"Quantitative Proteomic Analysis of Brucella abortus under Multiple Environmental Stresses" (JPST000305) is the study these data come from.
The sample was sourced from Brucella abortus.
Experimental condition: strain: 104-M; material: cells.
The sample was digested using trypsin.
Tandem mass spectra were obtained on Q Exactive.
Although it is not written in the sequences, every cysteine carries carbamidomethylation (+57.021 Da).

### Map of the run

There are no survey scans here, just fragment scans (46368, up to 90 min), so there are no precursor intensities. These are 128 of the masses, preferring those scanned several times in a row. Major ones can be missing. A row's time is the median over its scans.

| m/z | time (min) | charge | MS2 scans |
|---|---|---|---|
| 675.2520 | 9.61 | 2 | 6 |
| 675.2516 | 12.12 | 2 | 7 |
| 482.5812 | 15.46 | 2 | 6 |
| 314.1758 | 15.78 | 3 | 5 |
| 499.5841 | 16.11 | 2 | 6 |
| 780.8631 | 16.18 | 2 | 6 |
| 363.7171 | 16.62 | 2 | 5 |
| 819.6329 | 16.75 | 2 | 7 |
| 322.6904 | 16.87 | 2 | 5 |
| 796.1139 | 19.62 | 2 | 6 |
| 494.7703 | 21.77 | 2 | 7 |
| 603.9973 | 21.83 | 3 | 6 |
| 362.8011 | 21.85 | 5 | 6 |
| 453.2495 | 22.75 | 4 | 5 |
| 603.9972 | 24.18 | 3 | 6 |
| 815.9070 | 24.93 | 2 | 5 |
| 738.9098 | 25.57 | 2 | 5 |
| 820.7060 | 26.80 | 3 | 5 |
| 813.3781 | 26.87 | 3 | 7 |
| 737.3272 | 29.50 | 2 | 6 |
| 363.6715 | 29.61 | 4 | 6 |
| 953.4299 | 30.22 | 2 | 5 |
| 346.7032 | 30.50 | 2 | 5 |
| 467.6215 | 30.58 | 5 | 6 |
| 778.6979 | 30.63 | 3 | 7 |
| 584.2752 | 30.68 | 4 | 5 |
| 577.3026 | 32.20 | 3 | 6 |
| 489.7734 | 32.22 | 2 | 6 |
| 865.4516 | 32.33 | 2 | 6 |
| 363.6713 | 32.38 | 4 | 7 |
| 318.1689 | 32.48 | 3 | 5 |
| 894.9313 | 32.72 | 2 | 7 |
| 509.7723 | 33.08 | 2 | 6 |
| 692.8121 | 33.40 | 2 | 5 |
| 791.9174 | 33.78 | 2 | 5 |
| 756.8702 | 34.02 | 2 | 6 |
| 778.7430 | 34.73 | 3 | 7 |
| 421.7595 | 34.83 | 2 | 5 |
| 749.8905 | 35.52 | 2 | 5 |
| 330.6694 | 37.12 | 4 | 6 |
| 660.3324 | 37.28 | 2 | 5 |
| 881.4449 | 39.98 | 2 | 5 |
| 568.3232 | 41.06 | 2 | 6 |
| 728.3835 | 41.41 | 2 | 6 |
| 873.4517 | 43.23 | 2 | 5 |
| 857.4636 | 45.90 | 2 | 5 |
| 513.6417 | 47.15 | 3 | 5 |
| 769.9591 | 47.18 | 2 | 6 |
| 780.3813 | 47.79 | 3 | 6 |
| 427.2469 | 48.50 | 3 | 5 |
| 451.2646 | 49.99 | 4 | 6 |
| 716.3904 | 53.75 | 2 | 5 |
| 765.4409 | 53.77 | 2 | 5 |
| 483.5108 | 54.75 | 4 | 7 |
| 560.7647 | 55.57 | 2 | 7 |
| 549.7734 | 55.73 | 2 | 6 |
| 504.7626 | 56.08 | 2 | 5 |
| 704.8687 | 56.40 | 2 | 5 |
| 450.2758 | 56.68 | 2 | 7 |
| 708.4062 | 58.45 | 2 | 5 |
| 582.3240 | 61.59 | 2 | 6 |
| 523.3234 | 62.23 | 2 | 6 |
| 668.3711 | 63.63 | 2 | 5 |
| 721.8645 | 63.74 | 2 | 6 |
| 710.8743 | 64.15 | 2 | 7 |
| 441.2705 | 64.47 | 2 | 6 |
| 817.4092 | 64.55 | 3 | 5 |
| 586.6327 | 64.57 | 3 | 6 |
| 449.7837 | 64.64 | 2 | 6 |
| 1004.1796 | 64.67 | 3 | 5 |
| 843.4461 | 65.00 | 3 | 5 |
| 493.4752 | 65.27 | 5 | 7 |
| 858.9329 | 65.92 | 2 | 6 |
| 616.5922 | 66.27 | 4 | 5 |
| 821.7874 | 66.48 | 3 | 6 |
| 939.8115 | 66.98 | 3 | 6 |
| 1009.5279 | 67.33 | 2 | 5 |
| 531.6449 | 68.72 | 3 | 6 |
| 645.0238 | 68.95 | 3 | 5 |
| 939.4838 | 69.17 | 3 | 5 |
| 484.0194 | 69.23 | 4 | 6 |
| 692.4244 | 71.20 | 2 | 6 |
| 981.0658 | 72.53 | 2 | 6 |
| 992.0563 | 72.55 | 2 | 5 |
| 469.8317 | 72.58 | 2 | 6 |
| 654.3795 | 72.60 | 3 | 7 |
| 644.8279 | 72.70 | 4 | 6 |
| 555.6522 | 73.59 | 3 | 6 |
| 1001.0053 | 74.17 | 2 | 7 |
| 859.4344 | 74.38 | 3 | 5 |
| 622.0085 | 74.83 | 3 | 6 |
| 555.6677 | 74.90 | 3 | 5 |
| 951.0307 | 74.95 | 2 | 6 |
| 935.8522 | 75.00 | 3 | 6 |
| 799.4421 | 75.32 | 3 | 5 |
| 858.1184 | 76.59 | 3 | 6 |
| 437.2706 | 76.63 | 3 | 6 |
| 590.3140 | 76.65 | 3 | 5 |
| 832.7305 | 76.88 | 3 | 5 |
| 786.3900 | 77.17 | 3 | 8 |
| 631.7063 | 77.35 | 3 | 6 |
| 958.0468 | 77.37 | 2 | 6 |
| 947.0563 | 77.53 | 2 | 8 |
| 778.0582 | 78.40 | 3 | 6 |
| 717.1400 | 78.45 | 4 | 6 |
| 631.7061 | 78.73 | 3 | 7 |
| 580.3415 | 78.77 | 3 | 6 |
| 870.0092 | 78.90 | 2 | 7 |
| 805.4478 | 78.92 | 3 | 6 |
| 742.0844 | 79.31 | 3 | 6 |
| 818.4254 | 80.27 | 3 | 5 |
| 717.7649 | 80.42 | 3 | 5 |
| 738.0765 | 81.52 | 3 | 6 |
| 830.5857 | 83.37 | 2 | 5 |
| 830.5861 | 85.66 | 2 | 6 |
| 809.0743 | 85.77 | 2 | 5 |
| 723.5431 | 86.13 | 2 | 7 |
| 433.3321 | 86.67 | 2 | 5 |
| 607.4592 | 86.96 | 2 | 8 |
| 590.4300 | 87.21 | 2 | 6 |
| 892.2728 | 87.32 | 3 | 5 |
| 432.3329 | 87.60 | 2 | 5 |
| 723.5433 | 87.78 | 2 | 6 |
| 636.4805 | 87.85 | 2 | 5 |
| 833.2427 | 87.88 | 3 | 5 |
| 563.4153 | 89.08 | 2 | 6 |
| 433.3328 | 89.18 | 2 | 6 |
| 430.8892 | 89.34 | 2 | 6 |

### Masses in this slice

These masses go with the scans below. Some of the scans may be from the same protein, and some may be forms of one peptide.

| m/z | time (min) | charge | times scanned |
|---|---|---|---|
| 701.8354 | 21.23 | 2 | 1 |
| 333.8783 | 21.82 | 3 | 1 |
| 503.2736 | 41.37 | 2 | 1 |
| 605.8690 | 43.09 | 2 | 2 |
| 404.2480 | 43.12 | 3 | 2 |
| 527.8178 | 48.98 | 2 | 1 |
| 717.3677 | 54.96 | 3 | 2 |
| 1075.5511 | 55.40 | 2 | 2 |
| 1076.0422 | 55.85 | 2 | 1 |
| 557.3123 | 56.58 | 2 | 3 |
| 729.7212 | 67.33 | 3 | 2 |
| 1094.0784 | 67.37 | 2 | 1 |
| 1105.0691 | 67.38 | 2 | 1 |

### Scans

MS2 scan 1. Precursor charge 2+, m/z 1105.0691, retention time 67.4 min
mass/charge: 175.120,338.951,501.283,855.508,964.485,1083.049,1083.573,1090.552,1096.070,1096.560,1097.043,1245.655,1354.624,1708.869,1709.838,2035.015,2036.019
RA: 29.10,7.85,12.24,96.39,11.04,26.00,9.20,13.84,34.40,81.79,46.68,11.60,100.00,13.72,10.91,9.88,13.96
Best candidate: AAISAINATEQFDQILPSAAR with a sodium ion in place of a proton (+21.982 Da) (unlocalised)
Estimated probability: 0.40
Not ruled out: another sequence or form - 0.60
From: DUF2059 domain-containing protein (BruAb1_1016, Q57DB8), if the peptide is right
Marked peaks:
175.12	y1
501.28	y5
855.51	y8
964.49	b10
1096.07	p-H2O^2
1096.56	p-NH3^2
1245.66	y11
1354.62	b13
1708.87	b16
2035.02	b20
2036.02	b20 13C

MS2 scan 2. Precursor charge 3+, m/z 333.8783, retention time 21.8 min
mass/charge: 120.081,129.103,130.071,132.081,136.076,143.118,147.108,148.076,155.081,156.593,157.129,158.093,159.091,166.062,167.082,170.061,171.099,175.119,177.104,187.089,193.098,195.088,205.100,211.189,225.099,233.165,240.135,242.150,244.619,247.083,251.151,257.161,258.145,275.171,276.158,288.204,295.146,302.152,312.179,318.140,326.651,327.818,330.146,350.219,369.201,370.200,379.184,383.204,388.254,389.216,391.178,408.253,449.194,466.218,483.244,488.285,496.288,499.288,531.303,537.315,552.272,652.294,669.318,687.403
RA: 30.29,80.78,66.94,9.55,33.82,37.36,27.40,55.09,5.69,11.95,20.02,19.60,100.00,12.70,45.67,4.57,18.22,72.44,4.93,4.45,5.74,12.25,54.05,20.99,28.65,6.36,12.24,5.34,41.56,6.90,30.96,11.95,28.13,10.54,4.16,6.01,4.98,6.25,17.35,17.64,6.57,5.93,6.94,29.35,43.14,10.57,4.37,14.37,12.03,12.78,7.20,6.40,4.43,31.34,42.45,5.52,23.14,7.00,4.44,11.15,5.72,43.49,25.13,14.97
Best candidate: ALKGELIQK
Estimated probability: 0.90
Not ruled out: nothing close
From: DUF2059 domain-containing protein (BruAb1_1016, Q57DB8)
Marked peaks:
129.10	y1-H2O
257.16	y2-H2O
258.15	y2-NH3
275.17	y2
388.25	y3
408.25	y7^2
499.29	b5
687.40	y6

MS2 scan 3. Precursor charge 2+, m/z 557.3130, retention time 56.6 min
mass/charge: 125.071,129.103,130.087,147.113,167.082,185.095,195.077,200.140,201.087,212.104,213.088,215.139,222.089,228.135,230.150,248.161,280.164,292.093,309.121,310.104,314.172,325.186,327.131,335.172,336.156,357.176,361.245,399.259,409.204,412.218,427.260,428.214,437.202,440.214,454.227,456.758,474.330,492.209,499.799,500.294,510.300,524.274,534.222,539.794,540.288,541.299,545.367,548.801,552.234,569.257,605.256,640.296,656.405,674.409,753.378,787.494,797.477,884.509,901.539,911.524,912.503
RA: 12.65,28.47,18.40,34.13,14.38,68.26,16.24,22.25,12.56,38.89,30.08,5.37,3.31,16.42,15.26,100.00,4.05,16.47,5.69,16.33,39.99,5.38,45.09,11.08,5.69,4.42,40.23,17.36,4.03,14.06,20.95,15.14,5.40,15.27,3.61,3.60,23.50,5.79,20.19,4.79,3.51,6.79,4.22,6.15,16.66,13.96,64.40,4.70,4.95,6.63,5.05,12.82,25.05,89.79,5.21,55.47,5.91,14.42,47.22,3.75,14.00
Best candidate: DPNLEALITK
Estimated probability: 0.99
Not ruled out: nothing close
From: DUF2059 domain-containing protein (BruAb1_1016, Q57DB8)
Marked peaks:
129.10	y1-H2O
130.09	y1-NH3
147.11	y1
185.10	a2
195.08	b2-H2O
200.14	NL-CO internal
201.09	EA internal
212.10	PN internal
213.09	b2
215.14	IT internal
228.14	NL internal
230.15	y2-H2O
248.16	y2
309.12	b3-H2O
310.10	b3-NH3
314.17	LEA internal
325.19	PNL internal
327.13	b3
357.18	NLE internal
361.25	y3
399.26	ALIT internal
412.22	a4
428.21	NLEA internal
440.21	b4
454.23	PNLE internal
474.33	y4
499.80	y9^2
545.37	y5
548.80	p-NH3^2
552.23	b5-NH3
569.26	b5
640.30	b6
656.41	y6-H2O
674.41	y6
753.38	b7
787.49	y7
884.51	y8-NH3
901.54	y8

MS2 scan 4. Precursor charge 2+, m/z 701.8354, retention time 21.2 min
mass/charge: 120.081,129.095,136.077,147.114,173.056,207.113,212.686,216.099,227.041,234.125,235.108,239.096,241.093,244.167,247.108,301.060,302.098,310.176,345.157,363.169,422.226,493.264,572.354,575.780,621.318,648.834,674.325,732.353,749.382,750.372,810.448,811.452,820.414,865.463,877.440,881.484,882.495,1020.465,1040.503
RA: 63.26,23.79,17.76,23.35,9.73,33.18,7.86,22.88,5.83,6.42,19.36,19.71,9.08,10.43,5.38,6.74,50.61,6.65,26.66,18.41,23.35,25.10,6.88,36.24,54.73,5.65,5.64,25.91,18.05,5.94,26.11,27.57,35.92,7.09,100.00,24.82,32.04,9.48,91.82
Best candidate: FSQYGAQGAASSTK
Estimated probability: 0.99
Not ruled out: nothing close
From: Uncharacterized protein (BruAb1_1363, Q57CE0)
Marked peaks:
120.08	imm. F
136.08	imm. Y
147.11	y1
207.11	a2
216.10	SQ internal
235.11	b2
345.16	b3-H2O
363.17	b3
422.23	y4
493.26	y5
575.78	y12-H2O^2
621.32	y7
732.35	y8-NH3
749.38	y8
820.41	y9
877.44	y10
1040.50	y11

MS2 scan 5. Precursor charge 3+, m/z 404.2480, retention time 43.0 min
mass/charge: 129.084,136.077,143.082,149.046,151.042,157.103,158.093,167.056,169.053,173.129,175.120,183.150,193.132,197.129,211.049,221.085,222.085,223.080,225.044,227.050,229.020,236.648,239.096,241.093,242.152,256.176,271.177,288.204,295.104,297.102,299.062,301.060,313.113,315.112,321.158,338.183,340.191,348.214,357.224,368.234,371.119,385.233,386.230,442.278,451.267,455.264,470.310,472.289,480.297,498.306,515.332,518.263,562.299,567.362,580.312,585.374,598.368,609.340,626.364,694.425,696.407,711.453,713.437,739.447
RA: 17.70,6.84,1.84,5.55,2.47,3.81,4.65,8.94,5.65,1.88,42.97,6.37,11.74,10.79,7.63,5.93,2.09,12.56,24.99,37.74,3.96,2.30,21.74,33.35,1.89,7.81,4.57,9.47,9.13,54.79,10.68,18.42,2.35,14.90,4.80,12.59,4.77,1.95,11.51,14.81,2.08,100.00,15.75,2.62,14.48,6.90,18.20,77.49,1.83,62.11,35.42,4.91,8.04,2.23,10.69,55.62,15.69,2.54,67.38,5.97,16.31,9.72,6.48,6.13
Best candidate: RVEIQISPLR
Estimated probability: 0.99
Not ruled out: nothing close
From: OmpA family protein (BruAb1_1209, Q57CT7)
Marked peaks:
158.09	y1-NH3
175.12	y1
193.13	y3^2
236.65	y4^2
242.15	IQ internal
256.18	b2
271.18	y2-NH3
288.20	y2
348.21	y6-H2O^2
357.22	y6^2
368.23	y3-NH3
455.26	y4-NH3
470.31	a4
472.29	y4
480.30	b4-H2O
498.31	b4
567.36	y5-H2O
585.37	y5
598.37	a5
609.34	b5-NH3
626.36	b5
696.41	y6-NH3
711.45	a6
713.44	y6
739.45	b6

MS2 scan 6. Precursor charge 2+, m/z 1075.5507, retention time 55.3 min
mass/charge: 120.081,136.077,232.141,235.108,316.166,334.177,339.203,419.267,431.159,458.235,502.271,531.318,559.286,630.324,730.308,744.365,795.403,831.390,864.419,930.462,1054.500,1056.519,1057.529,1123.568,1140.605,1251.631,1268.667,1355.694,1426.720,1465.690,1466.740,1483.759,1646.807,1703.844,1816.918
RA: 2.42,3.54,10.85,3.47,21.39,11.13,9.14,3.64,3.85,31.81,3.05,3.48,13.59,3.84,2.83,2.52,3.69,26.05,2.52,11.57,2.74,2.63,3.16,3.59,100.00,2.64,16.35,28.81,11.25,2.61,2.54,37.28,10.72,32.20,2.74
Best candidate: FSVIGYGASQPIVSNATPEGR
Estimated probability: 0.99
Not ruled out: nothing close
From: OmpA family protein (BruAb1_1209, Q57CT7)
Marked peaks:
120.08	imm. F
136.08	imm. Y
232.14	y2
235.11	b2
316.17	b3-H2O
334.18	b3
339.20	QPI internal
458.24	y4
559.29	y5
630.32	y6
744.37	y7
795.40	b8
831.39	y8
864.42	b9-H2O
930.46	y9
1123.57	y11-NH3
1140.61	y11
1251.63	y12-NH3
1268.67	y12
1355.69	y13
1426.72	y14
1466.74	y15-NH3
1483.76	y15
1646.81	y16
1703.84	y17
1816.92	y18

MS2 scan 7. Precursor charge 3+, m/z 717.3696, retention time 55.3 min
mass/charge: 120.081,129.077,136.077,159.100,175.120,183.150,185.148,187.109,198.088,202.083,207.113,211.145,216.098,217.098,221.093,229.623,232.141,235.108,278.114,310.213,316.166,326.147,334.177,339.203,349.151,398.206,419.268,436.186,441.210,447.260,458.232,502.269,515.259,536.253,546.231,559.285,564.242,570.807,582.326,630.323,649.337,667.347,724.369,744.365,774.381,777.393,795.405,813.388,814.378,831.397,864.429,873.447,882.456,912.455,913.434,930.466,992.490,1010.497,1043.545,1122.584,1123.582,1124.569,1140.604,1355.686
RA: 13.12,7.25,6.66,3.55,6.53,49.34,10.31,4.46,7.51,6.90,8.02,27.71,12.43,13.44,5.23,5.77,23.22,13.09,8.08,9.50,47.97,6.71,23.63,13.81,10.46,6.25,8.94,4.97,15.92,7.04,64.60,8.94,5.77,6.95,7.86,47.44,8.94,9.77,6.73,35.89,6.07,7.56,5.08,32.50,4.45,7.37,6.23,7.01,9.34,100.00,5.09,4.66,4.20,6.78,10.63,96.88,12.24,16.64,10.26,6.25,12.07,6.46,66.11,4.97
The same neutral mass as scan 6, in a different charge state and at about the same time. The peaks in common include that scan's y2, y5, y6, y7, y8, y9, y11 and y13.
Best candidate: FSVIGYGASQPIVSNATPEGR
Estimated probability: 0.99
Not ruled out: nothing close
From: OmpA family protein (BruAb1_1209, Q57CT7)
Marked peaks:
120.08	imm. F
136.08	imm. Y
175.12	y1
183.15	PI-CO internal
187.11	SV internal
198.09	SQ-H2O internal
202.08	SN internal
207.11	a2
211.15	PI internal
216.10	SQ internal
217.10	b2-H2O
221.09	GY internal
229.62	y4^2
232.14	y2
235.11	b2
278.11	GYG internal
310.21	PIV internal
316.17	b3-H2O
334.18	b3
339.20	QPI internal
349.15	GYGA internal
419.27	a4
441.21	y4-NH3
447.26	b4
559.29	y5
570.81	y11^2
582.33	PIVSNA internal
630.32	y6
649.34	b6-H2O
667.35	b6
724.37	b7
744.37	y7
777.39	b8-H2O
795.41	b8
813.39	y8-H2O
814.38	y8-NH3
831.40	y8
864.43	b9-H2O
912.46	y9-H2O
913.43	y9-NH3
930.47	y9
992.49	b10-H2O
1010.50	b10
1043.55	y10
1122.58	y11-H2O
1123.58	y11-NH3
1140.60	y11
1355.69	y13

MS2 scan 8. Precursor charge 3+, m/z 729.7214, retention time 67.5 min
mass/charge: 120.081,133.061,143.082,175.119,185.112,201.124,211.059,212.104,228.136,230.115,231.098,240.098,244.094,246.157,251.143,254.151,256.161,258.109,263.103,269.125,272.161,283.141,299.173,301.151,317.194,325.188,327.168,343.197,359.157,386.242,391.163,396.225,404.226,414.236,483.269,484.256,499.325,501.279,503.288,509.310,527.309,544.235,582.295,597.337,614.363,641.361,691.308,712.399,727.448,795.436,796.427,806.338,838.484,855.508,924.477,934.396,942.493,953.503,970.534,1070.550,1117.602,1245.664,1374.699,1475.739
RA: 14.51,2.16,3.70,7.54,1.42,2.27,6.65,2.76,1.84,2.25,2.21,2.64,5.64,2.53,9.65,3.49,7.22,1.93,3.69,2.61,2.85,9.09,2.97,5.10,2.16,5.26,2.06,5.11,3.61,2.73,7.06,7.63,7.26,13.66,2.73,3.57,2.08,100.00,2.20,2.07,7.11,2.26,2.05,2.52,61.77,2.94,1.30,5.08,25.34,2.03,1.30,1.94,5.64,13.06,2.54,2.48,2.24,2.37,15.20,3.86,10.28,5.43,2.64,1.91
Best candidate: AAISAINATEQFDQILPSAAR
Estimated probability: 0.99
Not ruled out: nothing close
From: DUF2059 domain-containing protein (BruAb1_1016, Q57DB8)
Marked peaks:
120.08	imm. F
143.08	b2
175.12	y1
201.12	IS internal
212.10	SAA-H2O internal
228.14	IN internal
230.12	SAA internal
231.10	TE internal
240.10	EQ-H2O internal
244.09	DQ internal
246.16	y2
251.14	y5^2
254.15	AIS-H2O internal
258.11	EQ internal
263.10	FD internal
272.16	AIS internal
299.17	y6-NH3^2
317.19	y3
325.19	b4-H2O
327.17	PSAA internal
343.20	b4
359.16	TEQ internal
386.24	a5
391.16	QFD internal
396.23	b5-H2O
404.23	y4
414.24	b5
483.27	y5-H2O
484.26	y5-NH3
501.28	y5
509.31	b6-H2O
597.34	y6-NH3
614.36	y6
641.36	b7
712.40	b8
727.45	y7
795.44	b9-H2O
796.43	b9-NH3
838.48	y8-NH3
855.51	y8
924.48	b10-H2O
942.49	b10
953.50	y9-NH3
970.53	y9
1070.55	b11
1117.60	y10
1245.66	y11
1374.70	y12
1475.74	y13

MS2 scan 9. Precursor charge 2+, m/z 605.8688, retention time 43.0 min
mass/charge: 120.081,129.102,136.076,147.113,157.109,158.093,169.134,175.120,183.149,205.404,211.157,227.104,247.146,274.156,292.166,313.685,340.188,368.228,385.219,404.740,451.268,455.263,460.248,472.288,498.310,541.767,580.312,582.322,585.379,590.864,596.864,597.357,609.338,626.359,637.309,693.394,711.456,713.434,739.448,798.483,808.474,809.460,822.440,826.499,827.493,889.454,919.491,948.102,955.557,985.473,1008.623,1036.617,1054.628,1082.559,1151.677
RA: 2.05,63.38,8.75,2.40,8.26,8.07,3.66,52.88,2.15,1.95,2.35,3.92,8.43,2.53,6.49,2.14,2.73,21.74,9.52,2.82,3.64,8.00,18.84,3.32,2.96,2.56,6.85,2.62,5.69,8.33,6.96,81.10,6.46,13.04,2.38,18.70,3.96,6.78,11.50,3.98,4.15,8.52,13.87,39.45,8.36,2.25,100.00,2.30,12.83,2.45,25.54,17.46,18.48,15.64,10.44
The same neutral mass as scan 5, at another charge and at about the same time. Recurring here: scan 5's b4, b5, b6, y1, y4, y5 and y6.
Best candidate: RVEIQISPLR
Estimated probability: 0.99
Not ruled out: nothing close
From: OmpA family protein (BruAb1_1209, Q57CT7)
Marked peaks:
157.11	y1-H2O
158.09	y1-NH3
175.12	y1
313.69	b5^2
368.23	y3-NH3
385.22	b3
404.74	b7-H2O^2
455.26	y4-NH3
472.29	y4
498.31	b4
585.38	y5
596.86	p-H2O^2
597.36	p-NH3^2
609.34	b5-NH3
626.36	b5
711.46	a6
713.43	y6
739.45	b6
808.47	b7-H2O
809.46	b7-NH3
955.56	y8
1008.62	a9
1036.62	b9
1054.63	y9
Probably co-isolated: KYPELEIYR/2 at m/z 605.83, with b2 292.17, y3 451.27, y4 580.31, y5 693.39, y6 822.44, y7 919.49, y8 1082.56

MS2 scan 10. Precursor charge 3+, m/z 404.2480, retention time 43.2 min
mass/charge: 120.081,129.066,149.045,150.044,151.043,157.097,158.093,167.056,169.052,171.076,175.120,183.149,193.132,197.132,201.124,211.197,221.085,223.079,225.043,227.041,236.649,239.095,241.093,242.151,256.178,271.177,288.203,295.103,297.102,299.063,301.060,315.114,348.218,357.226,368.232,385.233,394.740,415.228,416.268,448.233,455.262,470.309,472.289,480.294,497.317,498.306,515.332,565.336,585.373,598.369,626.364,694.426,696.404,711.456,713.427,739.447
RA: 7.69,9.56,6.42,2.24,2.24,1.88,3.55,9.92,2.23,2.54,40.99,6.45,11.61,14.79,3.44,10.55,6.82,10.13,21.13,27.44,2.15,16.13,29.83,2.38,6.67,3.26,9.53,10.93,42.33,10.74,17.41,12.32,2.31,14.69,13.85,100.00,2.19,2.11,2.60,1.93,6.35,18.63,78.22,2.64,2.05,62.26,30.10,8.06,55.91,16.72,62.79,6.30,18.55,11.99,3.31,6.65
Same precursor as scan 5 and at about the same time. Shared peaks include scan 5's b6, y1, y2, y3^2, y4, y4^2, y5 and y6.
Best candidate: RVEIQISPLR
Estimated probability: 0.99
Not ruled out: nothing close
From: OmpA family protein (BruAb1_1209, Q57CT7)
Marked peaks:
158.09	y1-NH3
175.12	y1
193.13	y3^2
201.12	IS internal
236.65	y4^2
242.15	IQ internal
256.18	b2
271.18	y2-NH3
288.20	y2
348.22	y6-H2O^2
368.23	y3-NH3
455.26	y4-NH3
470.31	a4
472.29	y4
480.29	b4-H2O
498.31	b4
585.37	y5
598.37	a5
626.36	b5
696.40	y6-NH3
711.46	a6
713.43	y6
739.45	b6

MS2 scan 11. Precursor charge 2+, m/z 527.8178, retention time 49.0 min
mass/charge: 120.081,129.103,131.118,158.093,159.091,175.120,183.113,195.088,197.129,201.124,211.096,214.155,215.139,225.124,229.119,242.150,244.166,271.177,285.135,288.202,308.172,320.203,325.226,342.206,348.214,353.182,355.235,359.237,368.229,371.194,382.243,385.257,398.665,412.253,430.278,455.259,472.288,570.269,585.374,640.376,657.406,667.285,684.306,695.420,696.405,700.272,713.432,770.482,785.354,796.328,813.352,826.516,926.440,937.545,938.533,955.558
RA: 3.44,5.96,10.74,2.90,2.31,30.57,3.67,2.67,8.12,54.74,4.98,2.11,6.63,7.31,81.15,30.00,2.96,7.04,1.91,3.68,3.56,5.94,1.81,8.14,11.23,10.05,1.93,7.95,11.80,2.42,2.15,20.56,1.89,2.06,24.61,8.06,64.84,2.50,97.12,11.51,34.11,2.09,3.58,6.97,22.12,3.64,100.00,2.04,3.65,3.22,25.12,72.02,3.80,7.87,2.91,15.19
Relative to scan 5, this peptide measures about 156.10 Da lighter. The peaks in common include scan 5's y1, y2, y4, y5 and y6. Moved by the same mass: that scan's b4 to 342.21 (b3 here).
Best candidate: VEIQISPLR
Estimated probability: 0.99
Not ruled out: nothing close
From: OmpA family protein (BruAb1_1209, Q57CT7)
Marked peaks:
158.09	y1-NH3
175.12	y1
201.12	a2
214.16	IQ-CO internal
229.12	b2
242.15	IQ internal
271.18	y2-NH3
288.20	y2
342.21	b3
348.21	y6-H2O^2
353.18	EIQ-H2O internal
355.24	IQI internal
368.23	y3-NH3
371.19	EIQ internal
385.26	y3
455.26	y4-NH3
472.29	y4
585.37	y5
695.42	y6-H2O
696.41	y6-NH3
713.43	y6
826.52	y7
937.55	y8-H2O
938.53	y8-NH3
955.56	y8

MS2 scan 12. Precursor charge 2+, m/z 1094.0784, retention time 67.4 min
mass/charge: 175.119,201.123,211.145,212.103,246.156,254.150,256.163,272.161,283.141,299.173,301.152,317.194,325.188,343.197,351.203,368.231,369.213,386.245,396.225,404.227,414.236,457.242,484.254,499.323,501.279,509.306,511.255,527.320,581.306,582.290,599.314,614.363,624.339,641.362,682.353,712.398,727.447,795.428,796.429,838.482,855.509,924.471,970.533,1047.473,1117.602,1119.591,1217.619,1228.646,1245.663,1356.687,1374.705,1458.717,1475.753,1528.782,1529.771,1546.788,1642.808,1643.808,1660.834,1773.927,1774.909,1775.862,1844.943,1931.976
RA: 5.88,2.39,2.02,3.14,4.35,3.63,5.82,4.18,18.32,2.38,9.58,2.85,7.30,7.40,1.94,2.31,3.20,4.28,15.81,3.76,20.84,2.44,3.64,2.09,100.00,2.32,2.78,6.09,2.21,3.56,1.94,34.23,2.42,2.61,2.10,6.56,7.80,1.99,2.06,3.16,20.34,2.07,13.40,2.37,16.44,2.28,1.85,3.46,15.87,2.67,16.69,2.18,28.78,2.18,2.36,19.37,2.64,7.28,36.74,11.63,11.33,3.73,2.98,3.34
Same neutral mass as scan 8, in a different charge state and at about the same time. Recurring here: scan 8's y6, y7, y8, y9, y10, y11, y12 and y13.
Best candidate: AAISAINATEQFDQILPSAAR
Estimated probability: 0.99
Not ruled out: nothing close
From: DUF2059 domain-containing protein (BruAb1_1016, Q57DB8)
Marked peaks:
175.12	y1
201.12	IS internal
211.15	LP internal
246.16	y2
254.15	AIS-H2O internal
256.16	b3
272.16	AIS internal
299.17	AIN internal
317.19	y3
325.19	b4-H2O
343.20	b4
369.21	LPSA internal
396.23	b5-H2O
404.23	y4
414.24	b5
484.25	y5-NH3
499.32	a6
501.28	y5
509.31	b6-H2O
527.32	b6
614.36	y6
624.34	b7-NH3
641.36	b7
712.40	b8
727.45	y7
838.48	y8-NH3
855.51	y8
924.47	b10-H2O
970.53	y9
1117.60	y10
1217.62	b12
1245.66	y11
1356.69	y12-H2O
1374.71	y12
1458.72	y13-NH3
1475.75	y13
1528.78	y14-H2O
1529.77	y14-NH3
1546.79	y14
1642.81	y15-H2O
1643.81	y15-NH3
1660.83	y15
1773.93	y16
1844.94	y17
1931.98	y18

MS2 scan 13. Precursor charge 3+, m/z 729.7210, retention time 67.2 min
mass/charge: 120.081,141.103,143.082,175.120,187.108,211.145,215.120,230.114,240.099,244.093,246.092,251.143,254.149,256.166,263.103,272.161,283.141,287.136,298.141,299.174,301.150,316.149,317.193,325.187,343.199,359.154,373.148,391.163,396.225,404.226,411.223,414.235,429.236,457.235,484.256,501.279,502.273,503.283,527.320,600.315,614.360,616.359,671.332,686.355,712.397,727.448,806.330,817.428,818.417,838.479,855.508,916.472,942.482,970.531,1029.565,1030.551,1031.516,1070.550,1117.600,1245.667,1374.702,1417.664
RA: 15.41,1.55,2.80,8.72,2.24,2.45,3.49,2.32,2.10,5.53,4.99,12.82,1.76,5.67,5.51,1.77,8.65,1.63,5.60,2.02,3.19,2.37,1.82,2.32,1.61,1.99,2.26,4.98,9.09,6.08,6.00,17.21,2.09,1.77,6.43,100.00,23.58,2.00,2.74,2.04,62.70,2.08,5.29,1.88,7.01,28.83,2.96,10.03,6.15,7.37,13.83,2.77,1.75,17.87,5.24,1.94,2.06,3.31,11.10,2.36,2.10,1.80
Same neutral mass as scan 12, at another charge and at about the same time. Shared peaks include scan 12's y5, y6, y7, y8, y9, y10, y11 and y12.
Best candidate: AAISAINATEQFDQILPSAAR
Estimated probability: 0.99
Not ruled out: nothing close
From: DUF2059 domain-containing protein (BruAb1_1016, Q57DB8)
Marked peaks:
120.08	imm. F
143.08	b2
175.12	y1
211.15	LP internal
230.11	SAA internal
244.09	DQ internal
251.14	y5^2
254.15	AIS-H2O internal
256.17	b3
263.10	FD internal
272.16	AIS internal
287.14	NAT internal
299.17	y6-NH3^2
317.19	y3
325.19	b4-H2O
343.20	b4
359.15	TEQ internal
391.16	QFD internal
396.23	b5-H2O
404.23	y4
414.24	b5
484.26	y5-NH3
501.28	y5
527.32	b6
614.36	y6
712.40	b8
727.45	y7
838.48	y8-NH3
855.51	y8
942.48	b10
970.53	y9
1070.55	b11
1117.60	y10
1245.67	y11
1374.70	y12

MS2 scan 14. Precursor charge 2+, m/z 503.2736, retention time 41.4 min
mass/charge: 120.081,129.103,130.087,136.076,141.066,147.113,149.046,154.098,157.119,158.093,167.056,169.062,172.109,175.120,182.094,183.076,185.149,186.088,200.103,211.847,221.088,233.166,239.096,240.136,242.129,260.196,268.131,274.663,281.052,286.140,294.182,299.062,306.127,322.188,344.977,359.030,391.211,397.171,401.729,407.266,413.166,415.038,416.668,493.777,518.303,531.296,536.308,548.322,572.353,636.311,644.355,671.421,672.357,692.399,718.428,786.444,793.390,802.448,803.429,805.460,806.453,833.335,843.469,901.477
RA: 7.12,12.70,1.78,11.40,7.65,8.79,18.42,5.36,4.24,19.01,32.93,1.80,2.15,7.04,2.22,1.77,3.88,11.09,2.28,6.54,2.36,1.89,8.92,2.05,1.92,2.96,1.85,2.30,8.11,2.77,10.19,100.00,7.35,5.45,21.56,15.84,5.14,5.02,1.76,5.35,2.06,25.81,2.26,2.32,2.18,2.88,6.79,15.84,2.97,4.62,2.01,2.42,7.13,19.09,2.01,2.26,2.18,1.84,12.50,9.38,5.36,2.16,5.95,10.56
Best candidate: NAQGVELFK
Estimated probability: 0.99
Not ruled out: nothing close
From: Uncharacterized protein (BruAb1_1363, Q57CE0)
Marked peaks:
120.08	imm. F
129.10	y1-H2O
130.09	y1-NH3
147.11	y1
158.09	a2
169.06	b2-NH3
186.09	b2
268.13	GVE-H2O internal
286.14	GVE internal
294.18	y2
401.73	y7-H2O^2
407.27	y3
518.30	y4-H2O
536.31	y4
692.40	y6
802.45	y7-H2O
803.43	y7-NH3
Probably co-isolated: YGDVANLVR/2 at m/z 503.77, with y1 175.12, y5 572.35, y6 671.42, y7 786.44, y8 843.47

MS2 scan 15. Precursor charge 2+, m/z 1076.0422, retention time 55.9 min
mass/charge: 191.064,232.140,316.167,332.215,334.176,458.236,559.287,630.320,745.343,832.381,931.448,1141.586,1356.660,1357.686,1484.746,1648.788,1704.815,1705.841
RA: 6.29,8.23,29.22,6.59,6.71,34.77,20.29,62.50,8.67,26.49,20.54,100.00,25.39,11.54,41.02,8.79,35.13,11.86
Relative to scan 7, the neutral mass is about 0.98 Da heavier. Recurring here: that scan's b3, y2, y5 and y6. Moved by the same mass: scan 7's y7 to 745.34, y8 to 832.38, y9 to 931.45, y11 to 1141.59.
Best candidate: FSVIGYGASQPIVSN[+0.9840]ATPEGR
Estimated probability: 0.99
Not ruled out: nothing close
From: OmpA family protein (BruAb1_1209, Q57CT7)
Marked peaks:
232.14	y2
316.17	b3-H2O
334.18	b3
458.24	y4
559.29	y5
630.32	y6
745.34	y7
832.38	y8
931.45	y9
1141.59	y11
1484.75	y15
1704.82	y17

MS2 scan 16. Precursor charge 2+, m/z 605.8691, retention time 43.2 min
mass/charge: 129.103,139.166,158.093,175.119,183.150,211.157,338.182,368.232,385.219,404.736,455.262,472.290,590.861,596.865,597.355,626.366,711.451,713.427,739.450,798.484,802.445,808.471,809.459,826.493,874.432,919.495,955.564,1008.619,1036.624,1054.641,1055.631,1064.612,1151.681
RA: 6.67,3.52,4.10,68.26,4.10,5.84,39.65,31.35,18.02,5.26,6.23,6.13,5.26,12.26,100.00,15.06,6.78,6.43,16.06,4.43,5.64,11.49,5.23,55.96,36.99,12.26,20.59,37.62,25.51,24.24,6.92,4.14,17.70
Same precursor as scan 9 and at about the same time. Recurring here: that scan's b5, b6, b9, y1, y4, y6, y8 and y9.
Best candidate: RVEIQISPLR
Estimated probability: 0.99
Not ruled out: nothing close
From: OmpA family protein (BruAb1_1209, Q57CT7)
Marked peaks:
158.09	y1-NH3
175.12	y1
368.23	y3-NH3
385.22	b3
404.74	b7-H2O^2
455.26	y4-NH3
472.29	y4
596.87	p-H2O^2
597.36	p-NH3^2
626.37	b5
711.45	a6
713.43	y6
739.45	b6
798.48	a7
808.47	b7-H2O
809.46	b7-NH3
826.49	b7
955.56	y8
1008.62	a9
1036.62	b9
1054.64	y9

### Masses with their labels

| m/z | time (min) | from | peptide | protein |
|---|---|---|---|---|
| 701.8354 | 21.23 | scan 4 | FSQYGAQGAASSTK | Uncharacterized protein (Q57CE0) |
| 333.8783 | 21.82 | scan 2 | ALKGELIQK | DUF2059 domain-containing protein (Q57DB8) |
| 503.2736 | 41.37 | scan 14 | NAQGVELFK | Uncharacterized protein (Q57CE0) |
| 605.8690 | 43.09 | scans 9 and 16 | RVEIQISPLR | OmpA family protein (Q57CT7) |
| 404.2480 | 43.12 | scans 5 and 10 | RVEIQISPLR | OmpA family protein (Q57CT7) |
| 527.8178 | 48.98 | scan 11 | VEIQISPLR | OmpA family protein (Q57CT7) |
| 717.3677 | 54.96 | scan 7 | FSVIGYGASQPIVSNATPEGR | OmpA family protein (Q57CT7) |
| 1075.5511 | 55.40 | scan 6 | FSVIGYGASQPIVSNATPEGR | OmpA family protein (Q57CT7) |
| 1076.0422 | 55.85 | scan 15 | FSVIGYGASQPIVSN[+0.9840]ATPEGR | OmpA family protein (Q57CT7) |
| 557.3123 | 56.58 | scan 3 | DPNLEALITK | DUF2059 domain-containing protein (Q57DB8) |
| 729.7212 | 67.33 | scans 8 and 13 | AAISAINATEQFDQILPSAAR | DUF2059 domain-containing protein (Q57DB8) |
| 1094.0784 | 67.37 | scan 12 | AAISAINATEQFDQILPSAAR | DUF2059 domain-containing protein (Q57DB8) |
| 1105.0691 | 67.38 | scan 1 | AAISAINATEQFDQILPSAAR + a sodium ion in place of a proton (+21.982 Da) (site open) (only a guess) | DUF2059 domain-containing protein (Q57DB8), if the peptide is right |

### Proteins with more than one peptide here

- Scans 2, 3, 8, 12 and 13: 3 peptides of DUF2059 domain-containing protein (BruAb1_1016, Q57DB8). These scans cover residues 41-80 of its 178 residues. Scan 1 may belong here too.
- Scans 4 and 14: 2 peptides of Uncharacterized protein (BruAb1_1363, Q57CE0). These scans cover residues 58-66 and 106-119 of its 208 residues.
- Scans 5, 6, 7, 9, 10, 11, 15 and 16: 3 peptides of OmpA family protein (BruAb1_1209, Q57CT7). These scans cover residues 184-204 and 209-218 of its 220 residues.